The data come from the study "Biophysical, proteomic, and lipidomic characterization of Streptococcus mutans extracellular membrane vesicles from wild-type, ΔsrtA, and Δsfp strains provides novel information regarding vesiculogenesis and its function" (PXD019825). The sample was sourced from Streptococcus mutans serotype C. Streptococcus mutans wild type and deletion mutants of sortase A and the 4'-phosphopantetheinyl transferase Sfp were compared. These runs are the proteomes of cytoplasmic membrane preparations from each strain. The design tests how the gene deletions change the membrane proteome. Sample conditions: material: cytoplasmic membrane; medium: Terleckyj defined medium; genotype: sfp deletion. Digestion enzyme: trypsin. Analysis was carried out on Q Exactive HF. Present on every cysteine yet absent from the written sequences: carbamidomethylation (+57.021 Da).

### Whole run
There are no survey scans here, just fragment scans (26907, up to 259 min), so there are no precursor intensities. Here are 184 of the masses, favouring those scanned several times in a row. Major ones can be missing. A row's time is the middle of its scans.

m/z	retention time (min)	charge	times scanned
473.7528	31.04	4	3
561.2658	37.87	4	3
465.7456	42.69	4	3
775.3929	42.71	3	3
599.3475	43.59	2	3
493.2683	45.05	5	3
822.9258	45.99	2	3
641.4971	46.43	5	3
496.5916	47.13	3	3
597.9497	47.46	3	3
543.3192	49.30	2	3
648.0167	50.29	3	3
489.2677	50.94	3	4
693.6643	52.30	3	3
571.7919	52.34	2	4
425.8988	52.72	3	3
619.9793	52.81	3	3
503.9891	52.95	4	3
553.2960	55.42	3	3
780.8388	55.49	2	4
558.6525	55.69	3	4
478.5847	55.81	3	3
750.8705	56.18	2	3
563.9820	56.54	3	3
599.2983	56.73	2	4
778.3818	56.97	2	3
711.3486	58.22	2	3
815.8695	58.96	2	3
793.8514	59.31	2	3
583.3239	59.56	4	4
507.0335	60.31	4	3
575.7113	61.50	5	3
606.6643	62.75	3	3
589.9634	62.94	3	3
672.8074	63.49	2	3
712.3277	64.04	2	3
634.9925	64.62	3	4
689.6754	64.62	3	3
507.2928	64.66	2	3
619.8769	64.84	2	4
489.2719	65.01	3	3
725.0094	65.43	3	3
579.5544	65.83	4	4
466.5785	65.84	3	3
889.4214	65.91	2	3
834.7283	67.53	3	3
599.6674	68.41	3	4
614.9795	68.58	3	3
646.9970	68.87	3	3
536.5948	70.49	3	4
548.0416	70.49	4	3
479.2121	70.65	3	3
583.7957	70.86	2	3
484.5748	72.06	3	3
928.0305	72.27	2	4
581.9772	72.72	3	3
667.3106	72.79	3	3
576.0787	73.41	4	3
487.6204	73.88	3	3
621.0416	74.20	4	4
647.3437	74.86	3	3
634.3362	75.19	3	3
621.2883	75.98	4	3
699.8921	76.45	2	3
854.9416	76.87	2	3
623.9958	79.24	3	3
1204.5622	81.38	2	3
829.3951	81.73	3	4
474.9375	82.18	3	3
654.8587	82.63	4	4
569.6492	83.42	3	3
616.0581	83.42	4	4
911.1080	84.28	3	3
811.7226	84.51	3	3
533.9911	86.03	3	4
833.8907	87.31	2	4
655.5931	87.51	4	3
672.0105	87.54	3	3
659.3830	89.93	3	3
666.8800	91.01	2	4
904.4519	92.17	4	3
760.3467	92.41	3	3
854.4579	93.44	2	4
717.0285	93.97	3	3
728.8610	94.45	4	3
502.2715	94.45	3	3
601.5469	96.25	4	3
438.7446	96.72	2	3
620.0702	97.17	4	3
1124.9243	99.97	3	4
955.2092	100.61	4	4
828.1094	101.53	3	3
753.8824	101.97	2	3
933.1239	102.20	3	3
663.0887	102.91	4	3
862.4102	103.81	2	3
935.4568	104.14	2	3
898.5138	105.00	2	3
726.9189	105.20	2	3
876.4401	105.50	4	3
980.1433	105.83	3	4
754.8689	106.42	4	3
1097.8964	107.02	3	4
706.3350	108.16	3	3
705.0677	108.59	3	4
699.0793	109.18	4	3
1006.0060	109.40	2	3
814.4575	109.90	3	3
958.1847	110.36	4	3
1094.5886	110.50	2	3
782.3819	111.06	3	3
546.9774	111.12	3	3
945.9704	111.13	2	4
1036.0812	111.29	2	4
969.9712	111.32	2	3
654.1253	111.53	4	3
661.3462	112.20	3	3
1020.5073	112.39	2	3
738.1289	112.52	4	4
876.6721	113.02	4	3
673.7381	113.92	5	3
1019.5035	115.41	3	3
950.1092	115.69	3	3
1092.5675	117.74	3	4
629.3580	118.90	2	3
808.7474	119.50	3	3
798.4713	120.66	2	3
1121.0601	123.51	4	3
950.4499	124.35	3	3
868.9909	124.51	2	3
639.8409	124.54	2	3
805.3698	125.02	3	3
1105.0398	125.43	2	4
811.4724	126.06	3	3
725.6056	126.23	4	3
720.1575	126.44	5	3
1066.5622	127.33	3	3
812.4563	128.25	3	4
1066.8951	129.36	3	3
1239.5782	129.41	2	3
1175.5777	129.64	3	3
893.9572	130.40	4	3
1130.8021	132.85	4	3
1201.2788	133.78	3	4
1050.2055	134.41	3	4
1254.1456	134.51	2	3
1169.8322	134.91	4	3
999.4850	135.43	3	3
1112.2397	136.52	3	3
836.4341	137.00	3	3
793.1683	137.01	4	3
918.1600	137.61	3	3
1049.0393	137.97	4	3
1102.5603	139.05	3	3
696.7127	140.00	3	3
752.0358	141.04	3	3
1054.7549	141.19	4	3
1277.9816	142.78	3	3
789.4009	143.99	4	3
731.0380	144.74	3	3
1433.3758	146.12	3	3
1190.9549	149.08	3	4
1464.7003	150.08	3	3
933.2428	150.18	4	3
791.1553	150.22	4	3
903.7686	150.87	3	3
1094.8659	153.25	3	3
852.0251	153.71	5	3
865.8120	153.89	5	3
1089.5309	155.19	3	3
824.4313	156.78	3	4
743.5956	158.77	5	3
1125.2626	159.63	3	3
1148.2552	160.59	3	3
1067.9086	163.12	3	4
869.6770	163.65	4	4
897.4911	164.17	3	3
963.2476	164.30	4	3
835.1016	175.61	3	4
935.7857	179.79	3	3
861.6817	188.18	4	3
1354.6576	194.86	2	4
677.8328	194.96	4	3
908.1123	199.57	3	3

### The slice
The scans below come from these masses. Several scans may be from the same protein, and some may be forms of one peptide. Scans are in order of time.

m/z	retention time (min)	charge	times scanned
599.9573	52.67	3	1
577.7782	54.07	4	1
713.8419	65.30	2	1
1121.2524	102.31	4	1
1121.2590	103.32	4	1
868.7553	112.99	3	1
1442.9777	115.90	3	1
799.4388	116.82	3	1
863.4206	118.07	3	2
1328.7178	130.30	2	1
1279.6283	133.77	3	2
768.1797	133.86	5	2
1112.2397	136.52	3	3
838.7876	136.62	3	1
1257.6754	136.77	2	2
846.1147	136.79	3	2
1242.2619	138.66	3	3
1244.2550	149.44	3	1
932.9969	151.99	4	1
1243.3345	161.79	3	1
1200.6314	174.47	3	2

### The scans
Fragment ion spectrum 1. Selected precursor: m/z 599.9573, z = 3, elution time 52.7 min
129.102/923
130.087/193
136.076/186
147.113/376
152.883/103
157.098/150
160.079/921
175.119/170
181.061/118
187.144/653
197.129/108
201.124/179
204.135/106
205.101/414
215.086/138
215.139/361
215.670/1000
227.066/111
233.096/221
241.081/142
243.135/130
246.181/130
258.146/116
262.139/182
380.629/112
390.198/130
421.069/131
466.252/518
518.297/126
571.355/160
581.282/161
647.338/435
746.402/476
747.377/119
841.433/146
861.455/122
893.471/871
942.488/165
Matched peaks:
y1 147.113
y2 262.139
y3 390.198
y4 518.297
y5 647.338
y6 746.402
y7 893.471
b2 233.096
y1-H2O 129.102
y1-NH3 130.087
b2-H2O 215.086
a2 205.101
What it could be:
1. MTIEEDSVFVEKQDK: 0.99
From: UDP-N-acetylglucosamine 1-carboxyvinyltransferase 2 (murA2, Q8DT24)

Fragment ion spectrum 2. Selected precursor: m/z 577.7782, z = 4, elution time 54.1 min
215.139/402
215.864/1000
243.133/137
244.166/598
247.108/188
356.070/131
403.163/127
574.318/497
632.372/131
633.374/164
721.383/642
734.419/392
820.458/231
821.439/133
Matched peaks:
y2 244.166
y5 574.318
y6 721.383
y7 820.458
b2 243.133
a2 215.139
What it could be:
1. IEDCGHVTKN(+0.98)GFEVFTQTPK: 0.85
2. other: 0.15
From: PepQ (pepQ, O30666)

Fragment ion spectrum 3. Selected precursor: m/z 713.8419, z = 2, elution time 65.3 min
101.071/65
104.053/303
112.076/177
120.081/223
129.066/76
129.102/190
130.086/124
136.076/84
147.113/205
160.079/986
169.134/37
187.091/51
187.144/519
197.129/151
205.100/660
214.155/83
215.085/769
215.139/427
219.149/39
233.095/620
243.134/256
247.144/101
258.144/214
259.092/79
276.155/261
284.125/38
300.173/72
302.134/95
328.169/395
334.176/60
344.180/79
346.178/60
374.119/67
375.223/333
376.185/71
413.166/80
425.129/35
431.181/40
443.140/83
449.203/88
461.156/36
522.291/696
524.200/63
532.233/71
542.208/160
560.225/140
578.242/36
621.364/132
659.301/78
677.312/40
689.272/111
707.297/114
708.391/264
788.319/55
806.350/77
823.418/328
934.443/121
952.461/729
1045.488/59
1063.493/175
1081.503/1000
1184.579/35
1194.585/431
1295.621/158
Relative to scan 1, this peptide measures about 371.18 Da lighter. The peaks in common include that scan's b2 and y1. Shifted by that mass: that scan's y5 to 276.155 (y2 here), y6 to 375.223 (y3 here), y7 to 522.291 (y4 here).
Matched peaks:
y1 147.113
y2 276.155
y3 375.223
y4 522.291
y5 621.364
y6 708.391
y7 823.418
y8 952.461
y9 1081.503
y10 1194.585
b2 233.095
b3 346.178
y1-H2O 129.102
y1-NH3 130.086
y2-H2O 258.144
y8-H2O 934.443
y9-H2O 1063.493
b2-H2O 215.085
b3-H2O 328.169
b7-H2O 788.319
a2 205.100
int. TI-CO 187.144
int. TI-H2O 197.129
int. TI 215.139
int. VF-CO 219.149
int. IE 243.134
int. VF 247.144
int. EE 259.092
int. DSV-H2O 284.125
int. DSV 302.134
int. SVF 334.176
int. TIE 344.180
int. EED 374.119
int. FVE 376.185
int. DSVF 449.203
imm. M 104.053
imm. F 120.081
What it could be:
1. MTIEEDSVFVEK: 0.99
From: UDP-N-acetylglucosamine 1-carboxyvinyltransferase 2 (murA2, Q8DT24)

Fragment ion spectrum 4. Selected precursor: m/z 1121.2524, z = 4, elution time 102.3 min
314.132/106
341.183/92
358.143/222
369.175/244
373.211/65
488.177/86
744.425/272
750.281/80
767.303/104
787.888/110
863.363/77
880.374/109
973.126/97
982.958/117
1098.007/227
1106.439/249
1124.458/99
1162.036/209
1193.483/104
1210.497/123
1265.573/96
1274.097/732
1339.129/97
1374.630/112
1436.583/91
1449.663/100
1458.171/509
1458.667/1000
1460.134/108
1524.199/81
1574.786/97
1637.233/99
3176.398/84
Matched peaks:
y5 744.425
y13 1574.786
y13++ 787.888
y17++ 982.958
y22++ 1274.097
y26++ 1458.171
b6 767.303
b7 880.374
b10 1210.497
b12 1436.583
y22-NH3++ 1265.573
y26-NH3++ 1449.663
b4-NH3 488.177
b6-NH3 750.281
b7-NH3 863.363
b9-NH3 1106.439
b10-NH3 1193.483
int. ESP 314.132
int. PEM 358.143
int. PAAE 369.175
y26++ isotope 1458.667
What it could be:
1. QNFDFDLNESPEMPAAEPQQTQSSSEPQQSAFGDWNLRR: 0.60
2. other: 0.40
From: Cell division protein FtsZ (ftsZ, Q8DVD9), if the peptide is right

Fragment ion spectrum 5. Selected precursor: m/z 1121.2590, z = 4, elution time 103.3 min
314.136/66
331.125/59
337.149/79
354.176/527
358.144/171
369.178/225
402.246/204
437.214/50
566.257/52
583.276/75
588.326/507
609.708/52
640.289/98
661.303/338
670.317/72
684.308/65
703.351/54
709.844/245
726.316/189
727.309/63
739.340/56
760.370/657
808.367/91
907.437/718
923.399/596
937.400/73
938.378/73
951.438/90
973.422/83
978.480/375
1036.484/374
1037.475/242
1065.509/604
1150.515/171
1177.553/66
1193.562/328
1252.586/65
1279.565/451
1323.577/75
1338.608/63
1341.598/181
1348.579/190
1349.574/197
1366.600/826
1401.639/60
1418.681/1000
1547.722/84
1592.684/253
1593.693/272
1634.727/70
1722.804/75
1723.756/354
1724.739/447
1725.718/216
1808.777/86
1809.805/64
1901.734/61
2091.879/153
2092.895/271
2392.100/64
Matched peaks:
y3 402.246
y4 588.326
y5 703.351
y6 760.370
y7 907.437
y8 978.480
y9 1065.509
y10 1193.562
y12 1418.681
y12++ 709.844
y13 1547.722
y14 1634.727
b5 661.303
b6 808.367
b7 923.399
b8 1036.484
b9 1150.515
b10 1279.565
b10++ 640.289
b11 1366.600
b13 1592.684
b14 1723.756
b18 2091.879
y12-NH3 1401.639
y29-NH3++ 1593.693
b11-H2O 1348.579
b11-NH3 1349.574
b16-H2O++ 937.400
b17-NH3++ 973.422
a11 1338.608
int. ESP 314.136
int. NES 331.125
int. PQQ 354.176
int. PEM 358.144
int. PAAE 369.178
int. PQQTQS 670.317
b18 isotope 2092.895
What it could be:
1. RQNFDFDLNESPEMPAAEPQQTQSSSEPQQSAFGDWNLR: 0.99
From: Cell division protein FtsZ (ftsZ, Q8DVD9)

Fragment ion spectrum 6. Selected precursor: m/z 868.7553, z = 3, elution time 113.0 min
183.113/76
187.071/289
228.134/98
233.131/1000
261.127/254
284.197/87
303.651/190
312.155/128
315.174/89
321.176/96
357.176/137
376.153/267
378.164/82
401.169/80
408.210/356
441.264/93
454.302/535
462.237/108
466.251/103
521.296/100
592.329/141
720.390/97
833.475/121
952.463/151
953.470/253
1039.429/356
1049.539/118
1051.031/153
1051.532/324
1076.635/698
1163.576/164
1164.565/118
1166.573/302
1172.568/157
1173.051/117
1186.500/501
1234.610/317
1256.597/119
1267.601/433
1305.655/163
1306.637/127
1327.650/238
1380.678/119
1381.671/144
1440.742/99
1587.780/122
Matched peaks:
y3 321.176
y4 408.210
y5 521.296
y6 592.329
y7 720.390
y8 833.475
y10 1049.539
y11 1163.576
y12 1234.610
y13 1305.655
y23++ 1172.568
b2 261.127
b3 376.153
b10 1039.429
b11 1186.500
b3-CH4SO 312.155
a2 233.131
int. GVA 228.134
int. DIQ 357.176
What it could be:
1. M(+15.99)IDEGVAGVEFIAANTDIQALSSSK plus a sodium ion in place of a proton (+21.982 Da), site not determined: 0.90
From: Cell division protein FtsZ (ftsZ, Q8DVD9)

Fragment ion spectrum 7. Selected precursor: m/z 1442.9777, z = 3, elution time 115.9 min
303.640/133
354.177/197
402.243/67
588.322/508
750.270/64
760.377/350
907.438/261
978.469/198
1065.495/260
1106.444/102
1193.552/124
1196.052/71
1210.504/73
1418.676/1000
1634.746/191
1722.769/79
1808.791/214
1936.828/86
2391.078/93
Matched peaks:
y3 402.243
y4 588.322
y6 760.377
y7 907.438
y8 978.469
y9 1065.495
y10 1193.552
y12 1418.676
y14 1634.746
y16 1808.791
y21 2391.078
y21++ 1196.052
b10 1210.504
b6-NH3 750.270
b9-NH3 1106.444
int. PQQ 354.177
What it could be:
1. QNFDFDLNESPEMPAAEPQQTQSSSEPQQSAFGDWNLR selected as M+1: 0.85
2. other: 0.15
From: Cell division protein FtsZ (ftsZ, Q8DVD9)

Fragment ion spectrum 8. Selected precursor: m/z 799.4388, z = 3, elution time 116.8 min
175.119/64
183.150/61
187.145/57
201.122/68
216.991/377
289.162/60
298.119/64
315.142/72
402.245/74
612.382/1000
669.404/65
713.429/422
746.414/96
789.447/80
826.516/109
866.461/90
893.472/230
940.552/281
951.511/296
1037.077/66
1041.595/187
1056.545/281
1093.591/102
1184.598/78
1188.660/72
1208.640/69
Matched peaks:
y1 175.119
y2 289.162
y3 402.245
y5 612.382
y6 713.429
y7 826.516
y8 940.552
y9 1041.595
y10 1188.660
b7 789.447
b11 1208.640
What it could be:
1. FKGLETIFSGQFTNLTPLINR: 0.99
From: PepQ (pepQ, O30666)

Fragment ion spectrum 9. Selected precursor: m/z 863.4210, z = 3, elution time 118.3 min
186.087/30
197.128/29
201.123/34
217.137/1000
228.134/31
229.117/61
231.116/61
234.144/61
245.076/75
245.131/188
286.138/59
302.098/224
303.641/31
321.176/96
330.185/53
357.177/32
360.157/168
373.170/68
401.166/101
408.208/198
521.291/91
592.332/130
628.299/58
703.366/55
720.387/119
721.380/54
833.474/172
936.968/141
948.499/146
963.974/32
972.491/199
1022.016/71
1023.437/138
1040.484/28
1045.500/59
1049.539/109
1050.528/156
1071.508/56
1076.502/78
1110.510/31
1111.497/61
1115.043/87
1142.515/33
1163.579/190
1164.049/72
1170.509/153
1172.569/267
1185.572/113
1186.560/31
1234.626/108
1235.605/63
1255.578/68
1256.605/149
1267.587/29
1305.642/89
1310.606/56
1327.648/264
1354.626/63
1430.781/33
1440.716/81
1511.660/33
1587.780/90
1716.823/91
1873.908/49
Compared with scan 6, this peptide measures about 16.00 Da lighter. The peaks in common include scan 6's y6, y7, y8, y10, y11, y12, y13 and y23++. Shifted by that mass: scan 6's b2 to 245.131, b3 to 360.157, b10 to 1023.437, b11 to 1170.509.
Matched peaks:
y2 234.144
y3 321.176
y4 408.208
y5 521.291
y6 592.332
y7 720.387
y8 833.474
y9 948.499
y10 1049.539
y11 1163.579
y12 1234.626
y13 1305.642
y16 1716.823
y18++ 936.968
y19++ 972.491
y20++ 1022.016
y21++ 1050.528
y22++ 1115.043
y23++ 1172.569
b2 245.131
b3 360.157
b10 1023.437
b11 1170.509
b13 1354.626
y7-NH3 703.366
y19-NH3++ 963.974
y23-NH3++ 1164.049
a2 217.137
a11 1142.515
int. AN 186.087
int. LS 201.123
int. GVA 228.134
int. ID 229.117
int. DE 245.076
int. EGV 286.138
int. DEG 302.098
int. DIQ 357.177
int. DEGV 401.166
What it could be:
1. MIDEGVAGVEFIAANTDIQALSSSK and a sodium ion in place of a proton (+21.982 Da), position not fixed by the fragments: 0.90
From: Cell division protein FtsZ (ftsZ, Q8DVD9)

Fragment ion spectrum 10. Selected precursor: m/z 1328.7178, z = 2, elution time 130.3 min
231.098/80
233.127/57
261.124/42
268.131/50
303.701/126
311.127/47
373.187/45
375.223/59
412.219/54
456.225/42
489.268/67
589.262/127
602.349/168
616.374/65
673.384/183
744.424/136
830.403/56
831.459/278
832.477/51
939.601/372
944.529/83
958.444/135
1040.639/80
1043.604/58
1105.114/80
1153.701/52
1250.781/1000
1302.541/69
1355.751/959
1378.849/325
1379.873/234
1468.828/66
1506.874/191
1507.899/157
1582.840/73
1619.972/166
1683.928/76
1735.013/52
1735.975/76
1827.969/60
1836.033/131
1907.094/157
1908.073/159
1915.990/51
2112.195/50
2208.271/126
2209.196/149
Matched peaks:
y6 616.374
y9 939.601
y10 1040.639
y12 1250.781
y13 1378.849
y14 1506.874
y15 1619.972
y16 1735.013
y17 1836.033
y18 1907.094
y21 2208.271
b3-H2O 268.131
int. PGFA 373.187
int. PGFATD 589.262
What it could be:
1. TSPYPGFATDLQQPITPLLLTAVGR: 0.90
From: UDP-N-acetylglucosamine 1-carboxyvinyltransferase 2 (murA2, Q8DT24)
Probable co-eluting peptide: TEYSFDSGSTNLPSQVLSAALNLDK, charge 2, m/z 1329.15; its peaks: b2 231.098, y3 375.223, y4 489.268, y5 602.349, y6 673.384, y7 744.424, y8 831.459, y10 1043.604, b12 1302.541, y13 1355.751, y14 1468.828, y16 1683.928, y18 1827.969

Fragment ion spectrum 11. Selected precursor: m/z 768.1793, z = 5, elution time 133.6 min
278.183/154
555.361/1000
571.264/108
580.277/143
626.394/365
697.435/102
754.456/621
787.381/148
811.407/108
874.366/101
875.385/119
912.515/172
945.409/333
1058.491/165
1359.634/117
Matched peaks:
y5 555.361
y5++ 278.183
y6 626.394
y7 697.435
y8 754.456
y10 912.515
b8 874.366
b9 945.409
b10 1058.491
b11++ 580.277
b13 1359.634
b15++ 787.381
b11-H2O++ 571.264
What it could be:
1. KAAEESEEALTEALTGADMVFITAGMGGGSGTGAAPVIAR: 0.90
From: Cell division protein FtsZ (ftsZ, Q8DVD9)

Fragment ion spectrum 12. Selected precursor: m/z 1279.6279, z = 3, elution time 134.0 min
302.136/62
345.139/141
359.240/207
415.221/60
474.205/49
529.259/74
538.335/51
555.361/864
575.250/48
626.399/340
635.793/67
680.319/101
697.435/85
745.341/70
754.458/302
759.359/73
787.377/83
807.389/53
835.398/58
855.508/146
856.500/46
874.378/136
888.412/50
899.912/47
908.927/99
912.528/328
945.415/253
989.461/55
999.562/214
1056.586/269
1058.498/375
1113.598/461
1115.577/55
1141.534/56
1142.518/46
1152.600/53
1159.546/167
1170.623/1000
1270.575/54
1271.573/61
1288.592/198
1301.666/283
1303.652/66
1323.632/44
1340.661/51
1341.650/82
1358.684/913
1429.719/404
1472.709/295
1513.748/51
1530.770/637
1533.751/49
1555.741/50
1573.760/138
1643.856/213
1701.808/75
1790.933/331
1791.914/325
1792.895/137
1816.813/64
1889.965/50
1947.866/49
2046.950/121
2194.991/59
The same neutral mass as scan 11, at another charge and at about the same time. Recurring here: scan 11's b9, b10, b15++, y5, y6, y7, y8 and y10.
Matched peaks:
y3 359.240
y5 555.361
y6 626.399
y7 697.435
y8 754.458
y9 855.508
y10 912.528
y11 999.562
y12 1056.586
y13 1113.598
y14 1170.623
y15 1301.666
y16 1358.684
y17 1429.719
y18 1530.770
y19 1643.856
y20 1790.933
b5 529.259
b7 745.341
b8 874.378
b9 945.415
b10 1058.498
b11 1159.546
b12 1288.592
b13++ 680.319
b14 1472.709
b15 1573.760
b15++ 787.377
b17 1701.808
b18++ 908.927
b19 1947.866
b20 2046.950
y5-NH3 538.335
y14-H2O 1152.600
y16-H2O 1340.661
y16-NH3 1341.650
y18-NH3 1513.748
b11-H2O 1141.534
b11-NH3 1142.518
b12-H2O 1270.575
b12-NH3 1271.573
b12-H2O++ 635.793
b15-H2O 1555.741
b16-NH3++ 807.389
b18-H2O++ 899.912
int. TEA 302.136
int. TGAD 345.139
int. EALT 415.221
What it could be:
1. KAAEESEEALTEALTGADMVFITAGMGGGSGTGAAPVIAR: 0.99
From: Cell division protein FtsZ (ftsZ, Q8DVD9)

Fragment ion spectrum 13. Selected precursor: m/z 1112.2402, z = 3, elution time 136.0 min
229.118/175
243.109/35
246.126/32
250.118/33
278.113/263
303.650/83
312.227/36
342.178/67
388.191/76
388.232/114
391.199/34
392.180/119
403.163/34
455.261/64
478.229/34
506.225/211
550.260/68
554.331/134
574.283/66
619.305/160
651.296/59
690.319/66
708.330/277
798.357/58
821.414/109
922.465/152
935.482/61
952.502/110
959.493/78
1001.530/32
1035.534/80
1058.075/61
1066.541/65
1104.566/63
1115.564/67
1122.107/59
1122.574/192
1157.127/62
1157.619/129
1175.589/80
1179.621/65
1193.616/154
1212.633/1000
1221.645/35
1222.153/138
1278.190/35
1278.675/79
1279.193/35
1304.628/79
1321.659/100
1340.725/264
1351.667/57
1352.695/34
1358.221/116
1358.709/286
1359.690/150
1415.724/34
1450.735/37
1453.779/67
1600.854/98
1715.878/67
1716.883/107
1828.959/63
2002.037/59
Matched peaks: none
What it could be: unassigned

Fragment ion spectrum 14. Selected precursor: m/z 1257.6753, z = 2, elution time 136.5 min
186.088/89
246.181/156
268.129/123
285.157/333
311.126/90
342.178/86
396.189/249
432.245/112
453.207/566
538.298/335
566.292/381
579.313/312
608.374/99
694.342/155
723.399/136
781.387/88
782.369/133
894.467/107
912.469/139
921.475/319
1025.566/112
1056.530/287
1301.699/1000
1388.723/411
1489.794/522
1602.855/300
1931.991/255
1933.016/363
Matched peaks:
y2 246.181
y4 432.245
y5 579.313
y6 694.342
y8 921.475
y12 1301.699
y13 1388.723
y14 1489.794
y15 1602.855
b2 186.088
b3 285.157
b9 912.469
b10 1025.566
b3-NH3 268.129
b4-NH3 396.189
b5-NH3 453.207
b6-NH3 566.292
b8-H2O 781.387
b8-NH3 782.369
b9-H2O 894.467
int. GVQG 342.178
int. PGLINL 608.374
What it could be:
1. QGVQGITDLITSPGLINLDFADVK: 0.90
From: Cell division protein FtsZ (ftsZ, Q8DVD9)

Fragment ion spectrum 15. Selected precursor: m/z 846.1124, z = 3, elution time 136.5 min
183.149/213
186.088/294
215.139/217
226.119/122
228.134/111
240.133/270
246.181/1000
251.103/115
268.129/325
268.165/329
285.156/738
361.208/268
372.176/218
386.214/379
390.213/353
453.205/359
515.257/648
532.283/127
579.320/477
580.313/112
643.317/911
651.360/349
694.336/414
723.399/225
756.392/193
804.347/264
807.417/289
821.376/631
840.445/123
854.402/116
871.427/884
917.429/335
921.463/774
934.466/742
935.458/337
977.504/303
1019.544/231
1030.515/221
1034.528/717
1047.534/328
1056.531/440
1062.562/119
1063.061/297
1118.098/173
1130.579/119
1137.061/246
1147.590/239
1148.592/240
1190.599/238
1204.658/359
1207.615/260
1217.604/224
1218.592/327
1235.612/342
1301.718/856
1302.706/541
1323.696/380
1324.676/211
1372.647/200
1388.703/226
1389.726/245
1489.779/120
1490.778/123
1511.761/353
Compared with scan 14, the neutral mass is about 21.98 Da heavier. Shared peaks include scan 14's b2, b3, y2, y5, y6, y8, y12 and y14. Shifted by that mass: scan 14's b9 to 934.466, b10 to 1047.534.
Matched peaks:
y2 246.181
y3 361.208
y5 579.320
y6 694.336
y7 807.417
y8 921.463
y11 1204.658
y12 1301.718
y12++ 651.360
y14 1489.779
y18++ 977.504
y20++ 1062.562
b2 186.088
b3 285.156
b8 821.376
b9 934.466
b10 1047.534
b11 1148.592
b12 1235.612
b14 1389.726
y21-NH3++ 1118.098
b3-NH3 268.129
b5-NH3 453.205
b8-NH3 804.347
b9-NH3 917.429
b10-NH3 1030.515
b11-H2O 1130.579
b12-H2O 1217.604
b12-NH3 1218.592
b14-NH3 1372.647
a10 1019.544
precursor-NH3+++ 840.445
int. IT 215.139
int. VQ 228.134
int. PGL 268.165
y20++ isotope 1063.061
y14 isotope 1490.778
What it could be:
1. QGVQGITDLITSPGLINLDFADVK and a sodium ion in place of a proton (+21.982 Da), position not fixed by the fragments: 0.90
From: Cell division protein FtsZ (ftsZ, Q8DVD9)

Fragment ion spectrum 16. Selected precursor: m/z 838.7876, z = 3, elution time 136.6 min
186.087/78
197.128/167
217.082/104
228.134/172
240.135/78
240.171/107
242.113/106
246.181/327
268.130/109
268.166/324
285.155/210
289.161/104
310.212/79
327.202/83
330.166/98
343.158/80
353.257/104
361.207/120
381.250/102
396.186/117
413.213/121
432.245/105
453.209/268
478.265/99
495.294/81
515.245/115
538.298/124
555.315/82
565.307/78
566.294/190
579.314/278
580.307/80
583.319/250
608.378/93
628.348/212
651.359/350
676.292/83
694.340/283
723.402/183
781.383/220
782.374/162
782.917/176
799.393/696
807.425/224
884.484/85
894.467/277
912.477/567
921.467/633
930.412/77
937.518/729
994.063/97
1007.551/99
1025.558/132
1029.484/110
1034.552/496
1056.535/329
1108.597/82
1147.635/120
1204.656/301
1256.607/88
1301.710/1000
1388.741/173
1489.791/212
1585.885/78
Same neutral mass as scan 14, at another charge and at about the same time. Recurring here: scan 14's y2, y4, y5, y6, y8, y12, y13 and y14.
Matched peaks:
y2 246.181
y3 361.207
y4 432.245
y5 579.314
y6 694.340
y7 807.425
y8 921.467
y9 1034.552
y10 1147.635
y11 1204.656
y12 1301.710
y12++ 651.359
y13 1388.741
y14 1489.791
b2 186.087
b3 285.155
b4 413.213
b6 583.319
b8 799.393
b9 912.477
b10 1025.558
b3-NH3 268.130
b4-NH3 396.186
b5-NH3 453.209
b6-H2O 565.307
b6-NH3 566.294
b8-H2O 781.383
b8-NH3 782.374
b9-H2O 894.467
b10-H2O 1007.551
b11-H2O 1108.597
a9 884.484
int. TD 217.082
int. VQ 228.134
int. SPG 242.113
int. PGL 268.166
int. ITD 330.166
int. NLD 343.158
int. PGLI 381.250
int. PGLIN 495.294
int. PGLINL 608.378
What it could be:
1. QGVQGITDLITSPGLINLDFADVK: 0.99
From: Cell division protein FtsZ (ftsZ, Q8DVD9)

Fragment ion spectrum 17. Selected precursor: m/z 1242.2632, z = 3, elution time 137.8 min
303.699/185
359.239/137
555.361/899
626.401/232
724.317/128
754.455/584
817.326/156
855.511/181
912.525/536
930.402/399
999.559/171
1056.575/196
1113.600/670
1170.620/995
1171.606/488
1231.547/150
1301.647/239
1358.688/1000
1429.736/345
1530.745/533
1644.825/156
Against scan 11, the neutral mass is about 112.09 Da lighter. The peaks in common include that scan's y5, y6, y8 and y10.
Matched peaks:
y3 359.239
y5 555.361
y6 626.401
y8 754.455
y9 855.511
y10 912.525
y11 999.559
y12 1056.575
y13 1113.600
y14 1170.620
y15 1301.647
y16 1358.688
y17 1429.736
y18 1530.745
b8 817.326
b9 930.402
b12 1231.547
What it could be:
1. AAEESEEALTEALTGADM(+15.99)VFITAGMGGGSGTGAAPVIAR: 0.90
From: Cell division protein FtsZ (ftsZ, Q8DVD9)

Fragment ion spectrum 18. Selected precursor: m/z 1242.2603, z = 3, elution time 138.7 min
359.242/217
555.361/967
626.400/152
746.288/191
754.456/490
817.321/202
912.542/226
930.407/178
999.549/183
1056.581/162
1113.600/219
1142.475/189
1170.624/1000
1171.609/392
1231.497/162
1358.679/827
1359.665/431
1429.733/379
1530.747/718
Same precursor as scan 17. Recurring here: that scan's y6, y8, y11, y12, y13, y14, y16 and y17.
Matched peaks:
y3 359.242
y5 555.361
y6 626.400
y8 754.456
y11 999.549
y12 1056.581
y13 1113.600
y14 1170.624
y16 1358.679
y17 1429.733
b7 746.288
b8 817.321
b9 930.407
b11-H2O 1142.475
What it could be:
1. AAEESEEALTEALTGADM(+15.99)VFITAGMGGGSGTGAAPVIAR: 0.90
From: Cell division protein FtsZ (ftsZ, Q8DVD9)

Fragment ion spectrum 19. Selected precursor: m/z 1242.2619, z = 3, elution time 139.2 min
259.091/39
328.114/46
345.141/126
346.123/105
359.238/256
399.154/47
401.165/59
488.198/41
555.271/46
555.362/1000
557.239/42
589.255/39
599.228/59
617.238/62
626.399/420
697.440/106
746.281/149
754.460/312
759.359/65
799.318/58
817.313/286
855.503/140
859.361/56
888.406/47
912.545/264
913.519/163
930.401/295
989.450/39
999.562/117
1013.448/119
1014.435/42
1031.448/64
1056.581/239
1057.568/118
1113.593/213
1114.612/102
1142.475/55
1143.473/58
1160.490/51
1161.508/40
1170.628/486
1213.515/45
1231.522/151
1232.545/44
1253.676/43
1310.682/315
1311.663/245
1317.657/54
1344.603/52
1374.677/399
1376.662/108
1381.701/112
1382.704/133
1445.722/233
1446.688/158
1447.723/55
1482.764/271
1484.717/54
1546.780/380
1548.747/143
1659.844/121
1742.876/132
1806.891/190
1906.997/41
The same precursor as scan 17. A modification may sit on another residue here, which would move the fragments between the two sites. Shared peaks include scan 17's y5, y6, y8, y9, y11, y12, y13 and y14.
Matched peaks:
y3 359.238
y5 555.362
y6 626.399
y7 697.440
y8 754.460
y9 855.503
y11 999.562
y12 1056.581
y13 1113.593
y14 1170.628
y15 1317.657
y16 1374.677
y17 1445.722
y18 1546.780
y19 1659.844
y20 1806.891
b4 401.165
b5 488.198
b6 617.238
b7 746.281
b8 817.313
b9 930.401
b10 1031.448
b11 1160.490
b12 1231.522
b13 1344.603
y16-CH4SO 1310.682
y18-CH4SO 1482.764
b6-H2O 599.228
b8-H2O 799.318
b10-H2O 1013.448
b11-H2O 1142.475
b12-H2O 1213.515
int. EE 259.091
int. EES-H2O 328.114
int. TGAD 345.141
int. EES 346.123
b11-H2O isotope 1143.473
What it could be:
1. AAEESEEALTEALTGADMVFITAGM(+15.99)GGGSGTGAAPVIAR: 0.99
From: Cell division protein FtsZ (ftsZ, Q8DVD9)

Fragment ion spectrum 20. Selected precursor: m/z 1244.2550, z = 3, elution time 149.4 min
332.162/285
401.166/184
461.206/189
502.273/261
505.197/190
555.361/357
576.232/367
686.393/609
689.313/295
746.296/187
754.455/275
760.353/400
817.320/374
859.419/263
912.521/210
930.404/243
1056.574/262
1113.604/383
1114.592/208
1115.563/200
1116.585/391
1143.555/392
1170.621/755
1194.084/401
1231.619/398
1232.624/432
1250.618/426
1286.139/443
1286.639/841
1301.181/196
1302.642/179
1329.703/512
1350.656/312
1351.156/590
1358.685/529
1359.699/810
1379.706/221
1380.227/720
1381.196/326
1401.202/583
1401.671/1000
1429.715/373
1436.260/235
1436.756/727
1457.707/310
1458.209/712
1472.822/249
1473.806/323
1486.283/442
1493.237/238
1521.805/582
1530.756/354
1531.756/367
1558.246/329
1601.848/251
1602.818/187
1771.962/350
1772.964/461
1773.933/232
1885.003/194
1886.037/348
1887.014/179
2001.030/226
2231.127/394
Matched peaks:
y5 555.361
y8 754.455
y10 912.521
y12 1056.574
y13 1113.604
y14 1170.621
y16 1358.685
y17 1429.715
y18 1530.756
y25++ 1143.555
y26++ 1194.084
y27++ 1250.618
y28++ 1286.139
y29++ 1350.656
y30++ 1401.202
y31++ 1457.707
y32++ 1493.237
b4 401.166
b7 746.296
b8 817.320
b9 930.404
y28++ isotope 1286.639
y29++ isotope 1351.156
y16 isotope 1359.699
y31++ isotope 1458.209
y18 isotope 1531.756
What it could be:
1. AAEESEEALTEALTGADMVFITAGMGGGSGTGAAPVIAR with a sodium ion in place of a proton (+21.982 Da) (unlocalised): 0.40
2. other: 0.60
From: Cell division protein FtsZ (ftsZ, Q8DVD9), if the peptide is right

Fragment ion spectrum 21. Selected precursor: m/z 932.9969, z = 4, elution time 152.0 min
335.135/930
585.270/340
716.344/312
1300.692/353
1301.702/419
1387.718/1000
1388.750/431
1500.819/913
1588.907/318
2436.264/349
Matched peaks:
y11 1300.692
y12 1387.718
y13 1500.819
b3 335.135
y11 isotope 1301.702
What it could be:
1. GNYAIEGINELRDEVDTLLIISNNN(+0.98)LLEIVDKK: 0.20
2. GNYAIEGINELRDEVDTLLIISNN(+0.98)NLLEIVDKK: 0.20
3. GNYAIEGINELRDEVDTLLIISN(+0.98)NNLLEIVDKK: 0.15
4. other: 0.45
From: Cell division protein FtsZ (ftsZ, Q8DVD9), if the peptide is right

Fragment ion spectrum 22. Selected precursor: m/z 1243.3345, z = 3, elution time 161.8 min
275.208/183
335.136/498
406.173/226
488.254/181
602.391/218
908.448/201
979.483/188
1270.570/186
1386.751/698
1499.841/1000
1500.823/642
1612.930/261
Matched peaks:
y2 275.208
y5 602.391
y12 1386.751
y13 1499.841
y14 1612.930
b3 335.136
b4 406.173
What it could be:
1. GNYAIEGINELRDEVDTLLIISNNNLLEIVDKK: 0.60
2. other: 0.40
From: Cell division protein FtsZ (ftsZ, Q8DVD9), if the peptide is right

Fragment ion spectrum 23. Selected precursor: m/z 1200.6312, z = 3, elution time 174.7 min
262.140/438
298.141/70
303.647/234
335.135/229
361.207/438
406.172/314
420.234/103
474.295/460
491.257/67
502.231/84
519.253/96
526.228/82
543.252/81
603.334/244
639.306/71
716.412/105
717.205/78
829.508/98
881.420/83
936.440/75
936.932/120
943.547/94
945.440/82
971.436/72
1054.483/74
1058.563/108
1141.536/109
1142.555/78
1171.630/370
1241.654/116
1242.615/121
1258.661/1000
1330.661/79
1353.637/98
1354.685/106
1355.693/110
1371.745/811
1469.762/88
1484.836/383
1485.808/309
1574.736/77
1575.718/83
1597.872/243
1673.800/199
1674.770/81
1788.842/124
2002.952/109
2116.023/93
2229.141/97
Matched peaks:
y2 262.140
y3 361.207
y4 474.295
y5 603.334
y6 716.412
y7 829.508
y8 943.547
y10 1171.630
y11 1258.661
y12 1371.745
y13 1484.836
y28++ 1597.872
b3 335.135
b4 406.172
b5 519.253
b12 1330.661
b14 1574.736
b15 1673.800
b16 1788.842
b17++ 945.440
b18 2002.952
b19 2116.023
b20 2229.141
y11-NH3 1241.654
b5-NH3 502.231
b17-H2O++ 936.440
b17-NH3++ 936.932
a5 491.257
What it could be:
1. GNYAIEGINELRDEVDTLLIISNNNLLEIVDK: 0.99
From: Cell division protein FtsZ (ftsZ, Q8DVD9)

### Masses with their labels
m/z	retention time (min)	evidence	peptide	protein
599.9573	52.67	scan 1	MTIEEDSVFVEKQDK	murA2
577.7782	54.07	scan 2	IEDCGHVTKN(+0.98)GFEVFTQTPK	pepQ
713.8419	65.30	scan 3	MTIEEDSVFVEK	murA2
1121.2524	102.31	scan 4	QNFDFDLNESPEMPAAEPQQTQSSSEPQQSAFGDWNLRR (uncertain)	ftsZ, if the peptide is right
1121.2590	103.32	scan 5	RQNFDFDLNESPEMPAAEPQQTQSSSEPQQSAFGDWNLR	ftsZ
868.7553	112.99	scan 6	M(+15.99)IDEGVAGVEFIAANTDIQALSSSK + a sodium ion in place of a proton (+21.982 Da) (site open)	ftsZ
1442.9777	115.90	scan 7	QNFDFDLNESPEMPAAEPQQTQSSSEPQQSAFGDWNLR selected as M+1	ftsZ
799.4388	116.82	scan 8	FKGLETIFSGQFTNLTPLINR	pepQ
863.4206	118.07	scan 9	MIDEGVAGVEFIAANTDIQALSSSK + a sodium ion in place of a proton (+21.982 Da) (site open)	ftsZ
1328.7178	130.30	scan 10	TSPYPGFATDLQQPITPLLLTAVGR	murA2
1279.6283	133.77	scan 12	KAAEESEEALTEALTGADMVFITAGMGGGSGTGAAPVIAR	ftsZ
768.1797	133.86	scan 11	KAAEESEEALTEALTGADMVFITAGMGGGSGTGAAPVIAR	ftsZ
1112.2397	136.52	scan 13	unknown	-
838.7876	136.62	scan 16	QGVQGITDLITSPGLINLDFADVK	ftsZ
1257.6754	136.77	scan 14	QGVQGITDLITSPGLINLDFADVK	ftsZ
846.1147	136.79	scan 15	QGVQGITDLITSPGLINLDFADVK and a sodium ion in place of a proton (+21.982 Da), position not fixed by the fragments	ftsZ
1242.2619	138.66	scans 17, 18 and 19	AAEESEEALTEALTGADMVFITAGM(+15.99)GGGSGTGAAPVIAR	ftsZ
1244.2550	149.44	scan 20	AAEESEEALTEALTGADMVFITAGMGGGSGTGAAPVIAR with a sodium ion in place of a proton (+21.982 Da); the site is not settled (only a guess)	ftsZ, if the peptide is right
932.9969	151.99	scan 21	GNYAIEGINELRDEVDTLLIISNNN(+0.98)LLEIVDKK (only a guess)	ftsZ, if the peptide is right
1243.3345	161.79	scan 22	GNYAIEGINELRDEVDTLLIISNNNLLEIVDKK (uncertain)	ftsZ, if the peptide is right
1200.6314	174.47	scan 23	GNYAIEGINELRDEVDTLLIISNNNLLEIVDK	ftsZ

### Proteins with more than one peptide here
- Scans 1, 3 and 10: 3 peptides of UDP-N-acetylglucosamine 1-carboxyvinyltransferase 2 (murA2, Q8DT24). These scans cover residues 275-289 and 297-321 of its 419 residues.
- Scans 2 and 8: 2 peptides of PepQ (pepQ, O30666). These scans cover residues 109-129 and 335-354 of its 359 residues.
- Scans 5, 6, 7, 9, 11, 12, 14, 15, 16, 17, 18, 19 and 23: 7 peptides of Cell division protein FtsZ (ftsZ, Q8DVD9). These scans cover residues 31-55, 81-120, 145-176, 193-216 and 356-394 of its 434 residues. Scans 4, 20, 21 and 22 may belong here too.